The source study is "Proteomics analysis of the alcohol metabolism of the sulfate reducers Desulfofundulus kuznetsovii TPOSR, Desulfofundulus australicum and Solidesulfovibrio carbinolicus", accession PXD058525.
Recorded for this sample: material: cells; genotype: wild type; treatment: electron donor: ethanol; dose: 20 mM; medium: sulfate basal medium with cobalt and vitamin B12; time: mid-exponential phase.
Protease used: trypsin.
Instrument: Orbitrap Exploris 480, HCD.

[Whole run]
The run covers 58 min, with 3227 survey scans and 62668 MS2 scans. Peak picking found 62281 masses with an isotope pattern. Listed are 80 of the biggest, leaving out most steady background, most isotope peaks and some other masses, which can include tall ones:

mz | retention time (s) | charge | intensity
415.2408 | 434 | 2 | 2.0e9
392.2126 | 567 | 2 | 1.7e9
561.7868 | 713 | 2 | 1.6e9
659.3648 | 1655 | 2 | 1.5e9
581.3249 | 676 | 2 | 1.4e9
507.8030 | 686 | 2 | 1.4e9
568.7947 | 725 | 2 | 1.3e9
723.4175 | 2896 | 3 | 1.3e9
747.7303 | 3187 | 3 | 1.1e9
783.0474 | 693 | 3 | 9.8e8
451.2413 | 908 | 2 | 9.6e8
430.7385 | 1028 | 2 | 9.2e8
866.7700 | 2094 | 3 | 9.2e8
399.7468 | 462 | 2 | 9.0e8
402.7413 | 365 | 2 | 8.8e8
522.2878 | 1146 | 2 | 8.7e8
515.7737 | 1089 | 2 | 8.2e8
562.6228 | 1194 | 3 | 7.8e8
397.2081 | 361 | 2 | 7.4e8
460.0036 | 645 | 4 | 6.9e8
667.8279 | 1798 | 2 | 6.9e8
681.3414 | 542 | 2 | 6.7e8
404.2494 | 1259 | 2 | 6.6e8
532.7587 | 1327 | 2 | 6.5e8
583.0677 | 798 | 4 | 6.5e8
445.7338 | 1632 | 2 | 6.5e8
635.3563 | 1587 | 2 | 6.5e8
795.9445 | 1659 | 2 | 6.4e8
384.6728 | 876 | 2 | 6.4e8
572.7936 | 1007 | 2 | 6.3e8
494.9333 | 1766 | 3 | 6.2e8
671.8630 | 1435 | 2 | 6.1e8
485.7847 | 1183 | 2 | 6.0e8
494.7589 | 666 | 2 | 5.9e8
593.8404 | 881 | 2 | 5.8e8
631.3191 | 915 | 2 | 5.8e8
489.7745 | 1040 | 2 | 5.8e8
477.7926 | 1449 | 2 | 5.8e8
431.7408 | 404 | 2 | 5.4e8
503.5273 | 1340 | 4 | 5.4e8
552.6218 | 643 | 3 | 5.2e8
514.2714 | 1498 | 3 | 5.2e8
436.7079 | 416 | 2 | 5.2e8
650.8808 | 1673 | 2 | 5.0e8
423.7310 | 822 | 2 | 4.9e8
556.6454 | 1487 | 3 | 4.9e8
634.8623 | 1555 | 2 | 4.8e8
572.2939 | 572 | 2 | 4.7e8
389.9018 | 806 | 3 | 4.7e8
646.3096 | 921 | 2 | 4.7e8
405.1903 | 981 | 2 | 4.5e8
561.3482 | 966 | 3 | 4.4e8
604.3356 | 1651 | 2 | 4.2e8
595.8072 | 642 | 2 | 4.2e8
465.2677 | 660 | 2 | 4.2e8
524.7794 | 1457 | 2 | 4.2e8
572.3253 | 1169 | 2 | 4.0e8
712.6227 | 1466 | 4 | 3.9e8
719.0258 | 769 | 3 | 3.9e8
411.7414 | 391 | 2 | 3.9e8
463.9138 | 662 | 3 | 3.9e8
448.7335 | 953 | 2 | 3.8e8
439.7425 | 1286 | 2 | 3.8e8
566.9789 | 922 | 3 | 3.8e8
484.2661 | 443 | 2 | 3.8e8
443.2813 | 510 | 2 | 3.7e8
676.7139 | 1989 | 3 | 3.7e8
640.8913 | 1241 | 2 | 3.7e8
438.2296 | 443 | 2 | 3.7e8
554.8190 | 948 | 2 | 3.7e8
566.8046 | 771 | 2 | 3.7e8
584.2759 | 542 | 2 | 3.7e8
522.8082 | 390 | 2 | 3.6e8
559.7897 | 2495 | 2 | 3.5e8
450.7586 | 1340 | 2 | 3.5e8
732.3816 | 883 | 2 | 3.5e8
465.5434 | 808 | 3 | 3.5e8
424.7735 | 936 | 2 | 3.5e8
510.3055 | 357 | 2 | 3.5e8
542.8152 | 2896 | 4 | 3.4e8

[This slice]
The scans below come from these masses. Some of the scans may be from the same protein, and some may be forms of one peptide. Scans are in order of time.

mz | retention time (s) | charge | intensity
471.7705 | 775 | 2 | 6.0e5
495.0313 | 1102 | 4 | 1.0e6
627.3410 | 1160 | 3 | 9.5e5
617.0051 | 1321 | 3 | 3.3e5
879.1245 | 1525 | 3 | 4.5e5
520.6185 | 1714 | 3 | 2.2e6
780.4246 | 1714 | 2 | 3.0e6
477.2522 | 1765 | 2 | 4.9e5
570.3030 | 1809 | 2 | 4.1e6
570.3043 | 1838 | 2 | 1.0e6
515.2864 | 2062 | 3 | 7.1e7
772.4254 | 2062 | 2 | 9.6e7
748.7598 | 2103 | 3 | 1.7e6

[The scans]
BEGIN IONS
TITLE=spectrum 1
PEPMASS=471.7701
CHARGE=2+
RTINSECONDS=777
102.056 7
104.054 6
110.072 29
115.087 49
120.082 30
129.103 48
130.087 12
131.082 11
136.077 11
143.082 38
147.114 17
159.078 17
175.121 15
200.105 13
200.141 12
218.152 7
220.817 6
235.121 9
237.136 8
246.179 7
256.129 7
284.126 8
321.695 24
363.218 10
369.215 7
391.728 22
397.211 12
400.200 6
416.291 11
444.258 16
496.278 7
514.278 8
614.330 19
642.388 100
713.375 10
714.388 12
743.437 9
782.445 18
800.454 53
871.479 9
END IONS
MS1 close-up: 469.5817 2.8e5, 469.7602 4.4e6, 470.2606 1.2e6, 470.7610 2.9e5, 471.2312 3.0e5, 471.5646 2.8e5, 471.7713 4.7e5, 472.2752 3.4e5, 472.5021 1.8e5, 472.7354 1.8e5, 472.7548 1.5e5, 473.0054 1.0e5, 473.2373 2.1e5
Fragment annotation: 147.114 y1 +K, 246.179 y2 +V, 416.291 y4 +GL, 642.388 y6 +PE, 321.695 y6^2, 743.437 y7 +T, 800.454 y8 +G, 871.479 y9 +A, 143.082 b2 +AA, 200.105 b3 +G, 129.103 y1-18, 130.087 y1-17, 363.218 y7-18^2, 782.445 y8-18, 391.728 y8-18^2, 115.087 a2, 131.082 GT-28 internal, 159.078 GT internal, 256.129 GTP internal, 284.126 PEG internal, 397.211 PEGL internal, 496.278 PEGLV internal, 102.056 Imm-E
Candidate: AAGTPEGLVK (99%)

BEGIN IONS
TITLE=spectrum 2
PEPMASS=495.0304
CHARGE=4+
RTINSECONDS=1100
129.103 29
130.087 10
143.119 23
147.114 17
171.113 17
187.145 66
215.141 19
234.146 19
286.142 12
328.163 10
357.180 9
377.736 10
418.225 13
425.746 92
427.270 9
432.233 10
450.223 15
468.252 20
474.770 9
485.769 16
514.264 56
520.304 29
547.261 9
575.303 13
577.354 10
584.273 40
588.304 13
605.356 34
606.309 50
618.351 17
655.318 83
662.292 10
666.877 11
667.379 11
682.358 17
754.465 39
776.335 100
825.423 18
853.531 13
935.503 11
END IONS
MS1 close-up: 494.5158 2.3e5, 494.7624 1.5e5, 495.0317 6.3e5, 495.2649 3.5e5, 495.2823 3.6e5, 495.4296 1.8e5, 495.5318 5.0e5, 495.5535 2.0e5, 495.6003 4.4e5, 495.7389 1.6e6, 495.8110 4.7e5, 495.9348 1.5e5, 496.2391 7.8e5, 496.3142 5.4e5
Fragment annotation: 147.114 y1 +K, 754.465 y7, 377.736 y7^2, 853.531 y8 +V, 427.270 y8^2, 520.304 y10^2 +DA, 605.356 y12^2 +GL, 655.318 b6, 328.163 b6^2, 825.423 b8 +LG, 129.103 y1-18, 130.087 y1-17, 286.142 GLD internal, 357.180 DALG internal
Candidate: RPNTDALGLDAVGIAHTKK (90%)

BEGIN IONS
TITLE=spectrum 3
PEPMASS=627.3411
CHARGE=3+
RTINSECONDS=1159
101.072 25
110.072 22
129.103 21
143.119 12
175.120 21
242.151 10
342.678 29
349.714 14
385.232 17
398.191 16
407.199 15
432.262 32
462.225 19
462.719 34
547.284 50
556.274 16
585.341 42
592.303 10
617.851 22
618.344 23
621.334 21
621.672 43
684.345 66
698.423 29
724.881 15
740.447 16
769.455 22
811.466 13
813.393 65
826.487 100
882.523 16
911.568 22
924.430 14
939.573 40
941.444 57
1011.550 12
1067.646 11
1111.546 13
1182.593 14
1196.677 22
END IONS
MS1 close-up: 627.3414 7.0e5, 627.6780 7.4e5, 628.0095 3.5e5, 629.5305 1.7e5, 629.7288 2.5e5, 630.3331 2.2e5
Fragment annotation: 175.120 y1 +R, 432.262 y4 +SVA, 547.284 y5 +D, 684.345 y6 +H, 342.678 y6^2, 813.393 y7 +E, 407.199 y7^2, 941.444 y8 +Q, 1111.546 y10 +GI, 556.274 y10^2, 1182.593 y11 +A, 585.341 b5, 698.423 b6 +I, 349.714 b6^2, 769.455 b7 +A, 385.232 b7^2, 826.487 b8 +G, 939.573 b9 +I, 1067.646 b10 +Q, 1196.677 b11 +E, 724.881 b13^2 +HD, 398.191 y7-18^2, 924.430 y8-17, 462.225 y8-18^2, 462.719 y8-17^2, 911.568 a9, 621.334 parent-18^3, 621.672 parent-17^3, 242.151 IQ internal, 101.072 Imm-Q, 110.072 Imm-H
Candidate: RVETVIAGIQEHDSVAR (99%)

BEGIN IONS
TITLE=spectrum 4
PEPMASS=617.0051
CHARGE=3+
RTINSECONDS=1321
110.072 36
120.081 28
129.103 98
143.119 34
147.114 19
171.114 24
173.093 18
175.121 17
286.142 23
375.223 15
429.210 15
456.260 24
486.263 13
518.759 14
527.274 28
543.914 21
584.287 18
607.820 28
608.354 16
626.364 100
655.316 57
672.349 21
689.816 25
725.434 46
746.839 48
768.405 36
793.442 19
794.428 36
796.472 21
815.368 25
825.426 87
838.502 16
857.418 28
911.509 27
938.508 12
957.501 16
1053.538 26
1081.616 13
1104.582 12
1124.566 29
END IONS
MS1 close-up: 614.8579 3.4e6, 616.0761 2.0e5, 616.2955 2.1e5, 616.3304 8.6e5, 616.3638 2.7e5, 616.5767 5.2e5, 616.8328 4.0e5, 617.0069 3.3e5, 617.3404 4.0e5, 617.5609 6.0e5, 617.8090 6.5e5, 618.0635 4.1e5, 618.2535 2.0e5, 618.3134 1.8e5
Relative to scan 2, the neutral mass is about 128.10 Da lighter. Shared peaks include that scan's b6, b8 and y1. Shifted by that mass: scan 2's y7 to 626.364 (y6 here), y8 to 725.434 (y7 here).
Fragment annotation: 147.114 y1 +K, 456.260 y4 +AHT, 626.364 y6 +GI, 725.434 y7 +V, 796.472 y8 +A, 911.509 y9 +D, 1081.616 y11 +GL, 584.287 b5, 655.316 b6 +A, 768.405 b7 +L, 825.426 b8 +G, 938.508 b9 +L, 1053.538 b10 +D, 527.274 b10^2, 1124.566 b11 +A, 129.103 y1-18, 608.354 y6-18, 518.759 b10-17^2, 143.119 LG-28 internal, 171.114 LG internal, 286.142 GLD internal, 110.072 Imm-H
Candidate: RPNTDALGLDAVGIAHTK (99%)

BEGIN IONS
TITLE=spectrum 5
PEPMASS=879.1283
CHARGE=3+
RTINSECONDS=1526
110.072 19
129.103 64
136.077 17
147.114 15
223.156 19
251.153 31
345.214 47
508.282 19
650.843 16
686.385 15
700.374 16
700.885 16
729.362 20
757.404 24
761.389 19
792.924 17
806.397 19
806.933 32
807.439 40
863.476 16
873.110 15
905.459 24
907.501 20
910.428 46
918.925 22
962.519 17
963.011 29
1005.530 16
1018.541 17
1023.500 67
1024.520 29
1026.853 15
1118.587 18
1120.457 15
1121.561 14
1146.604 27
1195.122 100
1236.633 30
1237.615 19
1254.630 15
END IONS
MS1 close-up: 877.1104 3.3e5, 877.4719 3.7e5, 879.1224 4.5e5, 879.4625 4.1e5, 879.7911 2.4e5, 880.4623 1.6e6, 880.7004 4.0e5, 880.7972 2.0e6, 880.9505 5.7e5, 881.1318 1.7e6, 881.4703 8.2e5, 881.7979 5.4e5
Fragment annotation: none made
Candidate: no confident match

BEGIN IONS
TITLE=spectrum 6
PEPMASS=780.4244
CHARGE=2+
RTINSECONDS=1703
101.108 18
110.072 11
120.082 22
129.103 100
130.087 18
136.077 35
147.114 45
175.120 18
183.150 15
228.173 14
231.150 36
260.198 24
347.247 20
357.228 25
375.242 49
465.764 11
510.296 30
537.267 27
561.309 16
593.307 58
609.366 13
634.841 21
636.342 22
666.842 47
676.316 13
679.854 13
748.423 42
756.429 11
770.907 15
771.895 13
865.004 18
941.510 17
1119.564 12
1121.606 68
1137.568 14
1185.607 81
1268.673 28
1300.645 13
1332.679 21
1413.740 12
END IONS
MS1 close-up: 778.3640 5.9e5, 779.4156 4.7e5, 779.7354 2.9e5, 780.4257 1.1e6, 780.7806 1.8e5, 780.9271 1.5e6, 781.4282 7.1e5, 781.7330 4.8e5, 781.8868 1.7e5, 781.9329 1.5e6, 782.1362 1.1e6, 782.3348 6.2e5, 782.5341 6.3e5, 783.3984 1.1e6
Fragment annotation: 147.114 y1 +K, 260.198 y2 +L, 510.296 y4 +SY, 609.366 y5 +V, 756.429 y6 +F, 941.510 y8 +NA, 1185.607 y10 +PM(ox), 593.307 y10^2, 1332.679 y11 +F, 666.842 y11^2, 228.173 b2 +KV, 375.242 b3 +F, 1300.645 b11, 1413.740 b12 +L, 129.103 y1-18, 130.087 y1-17, 1121.606 y10-64, 561.309 y10-64^2, 1268.673 y11-64, 634.841 y11-64^2, 357.228 b3-18, 1119.564 b10-18, 101.108 a1, 347.247 a3, 748.423 parent-64^2, 676.316 PM(ox)NAFV internal, 120.082 Imm-F, 136.077 Imm-Y
Candidate: KVFPM(ox)NAFVSYLK (99%)

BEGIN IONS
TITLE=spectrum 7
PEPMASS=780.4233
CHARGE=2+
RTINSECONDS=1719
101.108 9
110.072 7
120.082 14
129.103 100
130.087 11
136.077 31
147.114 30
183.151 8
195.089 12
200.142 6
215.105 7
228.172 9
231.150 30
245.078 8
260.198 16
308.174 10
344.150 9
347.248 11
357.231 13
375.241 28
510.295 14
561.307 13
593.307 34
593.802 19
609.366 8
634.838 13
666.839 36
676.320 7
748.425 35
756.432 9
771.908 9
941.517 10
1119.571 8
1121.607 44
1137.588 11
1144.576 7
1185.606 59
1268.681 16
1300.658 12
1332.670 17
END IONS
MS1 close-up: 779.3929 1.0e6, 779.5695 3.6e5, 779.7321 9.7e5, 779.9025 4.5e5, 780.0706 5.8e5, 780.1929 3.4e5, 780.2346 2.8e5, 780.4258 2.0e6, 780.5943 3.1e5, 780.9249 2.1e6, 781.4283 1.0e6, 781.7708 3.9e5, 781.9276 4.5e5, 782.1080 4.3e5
The same precursor as scan 6 and at about the same time. The peaks in common include scan 6's y4, y5, y6, y8, y10, y10^2, y11 and y11^2.
Fragment annotation: 147.114 y1 +K, 260.198 y2 +L, 510.295 y4 +SY, 609.366 y5 +V, 756.432 y6 +F, 941.517 y8 +NA, 1185.606 y10 +PM(ox), 593.307 y10^2, 1332.670 y11 +F, 666.839 y11^2, 228.172 b2 +KV, 375.241 b3 +F, 1137.588 b10, 1300.658 b11 +Y, 129.103 y1-18, 130.087 y1-17, 1121.607 y10-64, 561.307 y10-64^2, 1268.681 y11-64, 634.838 y11-64^2, 357.231 b3-18, 1119.571 b10-18, 101.108 a1, 347.248 a3, 748.425 parent-64^2, 771.908 parent-17^2, 676.320 PM(ox)NAFV internal, 120.082 Imm-F, 136.077 Imm-Y
Candidate: KVFPM(ox)NAFVSYLK (99%)

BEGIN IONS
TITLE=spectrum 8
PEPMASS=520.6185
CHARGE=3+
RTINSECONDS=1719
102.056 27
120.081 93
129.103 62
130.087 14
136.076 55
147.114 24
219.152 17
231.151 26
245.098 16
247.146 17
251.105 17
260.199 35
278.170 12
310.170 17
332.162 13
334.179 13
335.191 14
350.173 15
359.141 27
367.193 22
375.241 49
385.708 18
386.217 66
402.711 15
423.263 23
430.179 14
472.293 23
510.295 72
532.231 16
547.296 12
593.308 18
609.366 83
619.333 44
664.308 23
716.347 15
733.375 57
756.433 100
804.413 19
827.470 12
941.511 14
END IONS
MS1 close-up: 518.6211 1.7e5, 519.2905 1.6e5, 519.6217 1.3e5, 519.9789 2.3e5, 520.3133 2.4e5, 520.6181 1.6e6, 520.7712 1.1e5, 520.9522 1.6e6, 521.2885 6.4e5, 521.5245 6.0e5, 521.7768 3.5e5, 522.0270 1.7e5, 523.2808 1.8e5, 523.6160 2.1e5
Same neutral mass as scan 6, at another charge and at about the same time. The peaks in common include that scan's b3, y1, y2, y4, y5, y6, y8 and y10^2.
Fragment annotation: 147.114 y1 +K, 260.199 y2 +L, 423.263 y3 +Y, 510.295 y4 +S, 609.366 y5 +V, 756.433 y6 +F, 827.470 y7 +A, 941.511 y8 +N, 593.308 y10^2 +PM(ox), 375.241 b3 +KVF, 472.293 b4 +P, 619.333 b5 +M(ox), 310.170 b5^2, 733.375 b6 +N, 367.193 b6^2, 804.413 b7 +A, 402.711 b7^2, 129.103 y1-18, 130.087 y1-17, 716.347 b6-17, 219.152 VF-28 internal, 245.098 PM(ox) internal, 247.146 VF internal, 251.105 SY internal, 332.162 VSY-18 internal, 334.179 FVS internal, 350.173 VSY internal, 359.141 PM(ox)N internal, 430.179 PM(ox)NA internal, 120.081 Imm-F, 136.076 Imm-Y
Candidate: KVFPM(ox)NAFVSYLK (99%)

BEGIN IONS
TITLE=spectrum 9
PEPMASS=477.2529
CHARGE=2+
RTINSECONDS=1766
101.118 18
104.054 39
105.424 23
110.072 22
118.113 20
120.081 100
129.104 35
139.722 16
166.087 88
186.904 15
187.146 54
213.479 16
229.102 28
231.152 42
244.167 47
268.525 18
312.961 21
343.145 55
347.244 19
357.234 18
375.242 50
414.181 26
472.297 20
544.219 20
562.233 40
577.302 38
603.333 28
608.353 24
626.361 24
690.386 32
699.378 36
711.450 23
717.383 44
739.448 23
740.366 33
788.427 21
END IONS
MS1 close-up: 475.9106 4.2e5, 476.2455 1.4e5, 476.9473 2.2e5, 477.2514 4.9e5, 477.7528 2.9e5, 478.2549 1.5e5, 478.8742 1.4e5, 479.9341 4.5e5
Fragment annotation: 166.087 y1 +F, 375.242 b3 +KVF, 472.297 b4 +P, 603.333 b5 +M, 717.383 b6 +N, 788.427 b7 +A, 562.233 y5-17, 357.234 b3-18, 699.378 b6-18, 347.244 a3, 229.102 PM internal, 343.145 PMN internal, 414.181 PMNA internal, 104.054 Imm-M, 120.081 Imm-F
Candidate: KVFPMNAF (98%)

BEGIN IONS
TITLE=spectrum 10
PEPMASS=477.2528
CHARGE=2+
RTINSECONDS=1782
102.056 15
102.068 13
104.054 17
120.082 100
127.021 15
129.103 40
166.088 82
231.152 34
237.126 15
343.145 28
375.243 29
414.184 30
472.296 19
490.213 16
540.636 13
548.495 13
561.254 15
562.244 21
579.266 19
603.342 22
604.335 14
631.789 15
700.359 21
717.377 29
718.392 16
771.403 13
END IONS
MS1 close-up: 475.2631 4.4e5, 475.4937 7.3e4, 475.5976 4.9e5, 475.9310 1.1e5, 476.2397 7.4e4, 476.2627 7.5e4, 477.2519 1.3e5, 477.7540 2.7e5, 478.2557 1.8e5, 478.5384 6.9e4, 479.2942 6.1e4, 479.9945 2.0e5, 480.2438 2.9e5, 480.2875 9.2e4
The same precursor as scan 9 and at about the same time. Shared peaks include that scan's b3, b4, b5, b6 and y1.
Fragment annotation: 166.088 y1 +F, 237.126 y2 +A, 579.266 y5 +PMN, 375.243 b3 +KVF, 472.296 b4 +P, 603.342 b5 +M, 717.377 b6 +N, 562.244 y5-17, 700.359 b6-17, 771.403 b7-17, 343.145 PMN internal, 414.184 PMNA internal, 490.213 FPMN internal, 104.054 Imm-M, 120.082 Imm-F
Candidate: KVFPMNAF (98%)

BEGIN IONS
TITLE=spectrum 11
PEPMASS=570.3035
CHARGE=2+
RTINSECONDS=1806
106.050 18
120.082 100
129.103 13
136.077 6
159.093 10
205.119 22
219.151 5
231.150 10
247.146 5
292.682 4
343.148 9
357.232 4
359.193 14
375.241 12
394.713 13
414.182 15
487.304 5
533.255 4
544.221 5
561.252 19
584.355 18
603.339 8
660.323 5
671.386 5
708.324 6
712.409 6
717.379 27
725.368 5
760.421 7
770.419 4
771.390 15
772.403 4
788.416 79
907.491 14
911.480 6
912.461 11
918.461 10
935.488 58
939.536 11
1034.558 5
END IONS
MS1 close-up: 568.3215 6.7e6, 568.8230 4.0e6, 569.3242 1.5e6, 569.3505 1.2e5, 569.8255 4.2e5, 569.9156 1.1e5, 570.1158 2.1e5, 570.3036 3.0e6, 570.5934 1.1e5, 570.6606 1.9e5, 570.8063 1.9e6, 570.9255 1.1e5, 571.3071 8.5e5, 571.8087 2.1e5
Compared with scan 9, the neutral mass is about 186.10 Da heavier. The peaks in common include that scan's b3, b5, b6 and b7.
Fragment annotation: 106.050 y1 +S, 205.119 y2 +V, 375.241 b3 +KVF, 603.339 b5 +PM, 717.379 b6 +N, 359.193 b6^2, 788.416 b7 +A, 394.713 b7^2, 935.488 b8 +F, 1034.558 b9 +V, 357.232 b3-18, 771.390 b7-17, 918.461 b8-17, 760.421 a7, 907.491 a8, 219.151 VF-28 internal, 247.146 VF internal, 343.148 PMN internal, 414.182 PMNA internal, 561.252 PMNAF internal, 660.323 PMNAFV internal, 120.082 Imm-F
Candidate: KVFPMNAFVS (99%)

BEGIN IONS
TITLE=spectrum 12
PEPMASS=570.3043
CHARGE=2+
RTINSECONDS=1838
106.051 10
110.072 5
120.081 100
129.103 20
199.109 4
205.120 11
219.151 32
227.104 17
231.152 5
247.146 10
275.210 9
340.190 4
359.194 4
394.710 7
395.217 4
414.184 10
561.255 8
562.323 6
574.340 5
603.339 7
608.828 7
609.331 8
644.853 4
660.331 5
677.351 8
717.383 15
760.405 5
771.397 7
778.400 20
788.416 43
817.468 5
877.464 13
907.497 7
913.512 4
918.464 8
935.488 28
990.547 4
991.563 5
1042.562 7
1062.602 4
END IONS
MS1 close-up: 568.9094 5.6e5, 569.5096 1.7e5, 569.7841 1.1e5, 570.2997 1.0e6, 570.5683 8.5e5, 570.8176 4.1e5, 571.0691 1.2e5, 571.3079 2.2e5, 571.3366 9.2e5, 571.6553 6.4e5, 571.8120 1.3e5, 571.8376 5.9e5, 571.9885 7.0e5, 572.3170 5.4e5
Same precursor as scan 11. Shared peaks include scan 11's b5, b6, b6^2, b7, b7^2, b8, y1 and y2.
Fragment annotation: 106.051 y1 +S, 205.120 y2 +V, 603.339 b5, 717.383 b6 +N, 359.194 b6^2, 788.416 b7 +A, 394.710 b7^2, 935.488 b8 +F, 771.397 b7-17, 918.464 b8-17, 907.497 a8, 219.151 VF-28 internal, 247.146 VF internal, 414.184 PMNA internal, 561.255 PMNAF internal, 120.081 Imm-F
Candidate: KVFPMNAFVS (99%)

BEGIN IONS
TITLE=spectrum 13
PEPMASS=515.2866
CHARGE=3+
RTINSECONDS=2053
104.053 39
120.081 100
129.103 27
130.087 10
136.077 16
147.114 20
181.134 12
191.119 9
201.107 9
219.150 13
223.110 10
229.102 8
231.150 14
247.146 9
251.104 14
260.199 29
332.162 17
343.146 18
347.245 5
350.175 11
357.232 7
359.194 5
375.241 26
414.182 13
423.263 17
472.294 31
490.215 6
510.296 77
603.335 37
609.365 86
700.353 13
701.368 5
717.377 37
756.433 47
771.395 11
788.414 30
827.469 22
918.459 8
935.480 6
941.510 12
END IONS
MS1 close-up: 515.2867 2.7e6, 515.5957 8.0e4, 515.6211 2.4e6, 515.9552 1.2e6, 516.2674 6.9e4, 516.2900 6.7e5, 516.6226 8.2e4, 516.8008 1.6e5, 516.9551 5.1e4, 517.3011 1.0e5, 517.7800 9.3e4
Relative to scan 7, the neutral mass is about 15.99 Da lighter. Recurring here: that scan's b3, y1, y2, y4, y5, y6 and y8.
Fragment annotation: 147.114 y1 +K, 260.199 y2 +L, 423.263 y3 +Y, 510.296 y4 +S, 609.365 y5 +V, 756.433 y6 +F, 827.469 y7 +A, 941.510 y8 +N, 375.241 b3 +KVF, 472.294 b4 +P, 603.335 b5 +M, 717.377 b6 +N, 359.194 b6^2, 788.414 b7 +A, 935.480 b8 +F, 129.103 y1-18, 130.087 y1-17, 357.232 b3-18, 700.353 b6-17, 771.395 b7-17, 918.459 b8-17, 347.245 a3, 201.107 PM-28 internal, 219.150 VF-28 internal, 223.110 SY-28 internal, 229.102 PM internal, 247.146 VF internal, 251.104 SY internal, 332.162 VSY-18 internal, 343.146 PMN internal, 350.175 VSY internal, 414.182 PMNA internal, 490.215 FPMN internal, 104.053 Imm-M, 120.081 Imm-F, 136.077 Imm-Y
Candidate: KVFPMNAFVSYLK (99%)

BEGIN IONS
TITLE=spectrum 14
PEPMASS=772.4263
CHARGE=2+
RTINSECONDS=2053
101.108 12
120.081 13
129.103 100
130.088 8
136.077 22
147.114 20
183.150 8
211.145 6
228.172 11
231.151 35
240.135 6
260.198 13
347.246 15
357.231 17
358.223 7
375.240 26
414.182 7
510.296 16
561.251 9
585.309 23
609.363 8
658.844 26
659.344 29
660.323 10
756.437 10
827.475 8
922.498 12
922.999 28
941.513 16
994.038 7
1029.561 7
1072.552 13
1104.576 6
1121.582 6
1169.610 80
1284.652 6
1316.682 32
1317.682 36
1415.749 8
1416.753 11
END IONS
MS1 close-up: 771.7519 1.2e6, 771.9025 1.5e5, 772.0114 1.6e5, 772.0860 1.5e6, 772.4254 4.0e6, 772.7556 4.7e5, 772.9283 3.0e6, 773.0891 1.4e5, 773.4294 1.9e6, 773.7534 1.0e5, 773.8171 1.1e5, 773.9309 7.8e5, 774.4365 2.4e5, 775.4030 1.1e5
Same neutral mass as scan 13, in a different charge state and at about the same time. The peaks in common include that scan's b3, y1, y2, y4, y5, y6, y7 and y8.
Fragment annotation: 147.114 y1 +K, 260.198 y2 +L, 510.296 y4 +SY, 609.363 y5 +V, 756.437 y6 +F, 827.475 y7 +A, 941.513 y8 +N, 1072.552 y9 +M, 1169.610 y10 +P, 585.309 y10^2, 1316.682 y11 +F, 658.844 y11^2, 1415.749 y12 +V, 228.172 b2 +KV, 375.240 b3 +F, 1121.582 b10, 1284.652 b11 +Y, 129.103 y1-18, 130.088 y1-17, 211.145 b2-17, 357.231 b3-18, 101.108 a1, 347.246 a3, 414.182 PMNA internal, 561.251 PMNAF internal, 660.323 PMNAFV internal, 120.081 Imm-F, 136.077 Imm-Y, 659.344 y11^2 13C, 1317.682 y11 13C, 1416.753 y12 13C
Candidate: KVFPMNAFVSYLK (99%)

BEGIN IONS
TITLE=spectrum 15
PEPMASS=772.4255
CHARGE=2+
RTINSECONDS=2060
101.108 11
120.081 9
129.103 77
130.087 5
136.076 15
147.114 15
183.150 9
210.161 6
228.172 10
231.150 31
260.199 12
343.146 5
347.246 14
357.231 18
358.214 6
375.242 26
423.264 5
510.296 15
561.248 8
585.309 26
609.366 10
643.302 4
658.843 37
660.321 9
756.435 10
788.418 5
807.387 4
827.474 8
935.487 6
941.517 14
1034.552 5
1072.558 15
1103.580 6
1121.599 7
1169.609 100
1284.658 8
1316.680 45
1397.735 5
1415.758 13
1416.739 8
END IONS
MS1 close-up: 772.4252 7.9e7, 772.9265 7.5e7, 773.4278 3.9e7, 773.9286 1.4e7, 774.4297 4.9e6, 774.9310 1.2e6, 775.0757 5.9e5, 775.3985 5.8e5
The same neutral mass as scan 13, in a different charge state and at about the same time. The peaks in common include scan 13's y1, y2, y3, y4, y5, y6, y7 and y8.
Fragment annotation: 147.114 y1 +K, 260.199 y2 +L, 423.264 y3 +Y, 510.296 y4 +S, 609.366 y5 +V, 756.435 y6 +F, 827.474 y7 +A, 941.517 y8 +N, 1072.558 y9 +M, 1169.609 y10 +P, 585.309 y10^2, 1316.680 y11 +F, 658.843 y11^2, 1415.758 y12 +V, 228.172 b2 +KV, 375.242 b3 +F, 788.418 b7, 935.487 b8 +F, 1034.552 b9 +V, 1121.599 b10 +S, 1284.658 b11 +Y, 1397.735 b12 +L, 129.103 y1-18, 130.087 y1-17, 210.161 b2-18, 357.231 b3-18, 358.214 b3-17, 1103.580 b10-18, 101.108 a1, 347.246 a3, 343.146 PMN internal, 660.321 PMNAFV internal, 120.081 Imm-F, 136.076 Imm-Y
Candidate: KVFPMNAFVSYLK (99%)

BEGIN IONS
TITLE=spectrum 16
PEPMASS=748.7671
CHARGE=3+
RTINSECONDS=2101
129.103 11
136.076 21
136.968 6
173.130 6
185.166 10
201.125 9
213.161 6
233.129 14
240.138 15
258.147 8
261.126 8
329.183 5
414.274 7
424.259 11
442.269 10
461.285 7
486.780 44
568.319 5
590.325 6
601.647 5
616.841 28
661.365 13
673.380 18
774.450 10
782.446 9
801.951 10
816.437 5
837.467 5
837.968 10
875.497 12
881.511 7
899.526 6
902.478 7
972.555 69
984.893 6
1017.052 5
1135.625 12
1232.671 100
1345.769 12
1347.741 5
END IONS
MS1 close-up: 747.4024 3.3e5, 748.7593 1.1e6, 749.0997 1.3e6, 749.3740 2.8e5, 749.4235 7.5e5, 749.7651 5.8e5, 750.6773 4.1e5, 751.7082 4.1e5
Fragment annotation: 461.285 y4, 590.325 y5 +E, 661.365 y6 +A, 774.450 y7 +L, 875.497 y8 +T, 972.555 y9 +P, 486.780 y9^2, 1135.625 y10 +Y, 568.319 y10^2, 1232.671 y11 +P, 616.841 y11^2, 1345.769 y12 +L, 673.380 y12^2, 801.951 y15^2 +GTV, 837.467 y16^2 +A, 899.526 b10, 782.446 b9-18, 881.511 b10-18, 129.103 a2, 173.130 LS-28 internal, 185.166 VL-28 internal, 201.125 LS internal, 213.161 VL internal, 233.129 PY-28 internal, 240.138 GLS-18 internal, 258.147 GLS internal, 261.126 PY internal, 329.183 AGTV internal, 136.076 Imm-Y, 837.968 y16^2 13C
Candidate: VGLSTLAGTVLPYPTLAETGKR (99%)

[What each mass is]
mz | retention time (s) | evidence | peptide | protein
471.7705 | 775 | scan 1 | AAGTPEGLVK | Mercuric reductase (A0A4P6HHE5)
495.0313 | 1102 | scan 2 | RPNTDALGLDAVGIAHTKK | Mercuric reductase (A0A4P6HHE5)
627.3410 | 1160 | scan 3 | RVETVIAGIQEHDSVAR | Mercuric reductase (A0A4P6HHE5)
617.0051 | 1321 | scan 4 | RPNTDALGLDAVGIAHTK | Mercuric reductase (A0A4P6HHE5)
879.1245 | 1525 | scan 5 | not assigned | -
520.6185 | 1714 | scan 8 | KVFPM(ox)NAFVSYLK | Uncharacterized protein (A0A4P6HQB5)
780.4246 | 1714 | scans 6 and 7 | KVFPM(ox)NAFVSYLK | Uncharacterized protein (A0A4P6HQB5)
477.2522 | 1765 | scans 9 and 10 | KVFPMNAF | Uncharacterized protein (A0A4P6HQB5)
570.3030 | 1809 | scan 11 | KVFPMNAFVS | Uncharacterized protein (A0A4P6HQB5)
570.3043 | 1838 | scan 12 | KVFPMNAFVS | Uncharacterized protein (A0A4P6HQB5)
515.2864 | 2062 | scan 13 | KVFPMNAFVSYLK | Uncharacterized protein (A0A4P6HQB5)
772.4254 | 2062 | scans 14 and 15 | KVFPMNAFVSYLK | Uncharacterized protein (A0A4P6HQB5)
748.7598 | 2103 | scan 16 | VGLSTLAGTVLPYPTLAETGKR | Mercuric reductase (A0A4P6HHE5)

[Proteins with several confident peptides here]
- Scans 1, 2, 3, 4 and 16: 5 peptides of Mercuric reductase (C3Y92_04515, A0A4P6HHE5, Solidesulfovibrio carbinolicus). These scans cover residues 90-106, 274-292, 389-398 and 432-453 of its 480 residues.
- Scans 6, 7, 8, 9, 10, 11, 12, 13, 14 and 15: 3 peptides of Uncharacterized protein (C3Y92_17685, A0A4P6HQB5, Solidesulfovibrio carbinolicus). These scans cover residues 6-18 of its 229 residues.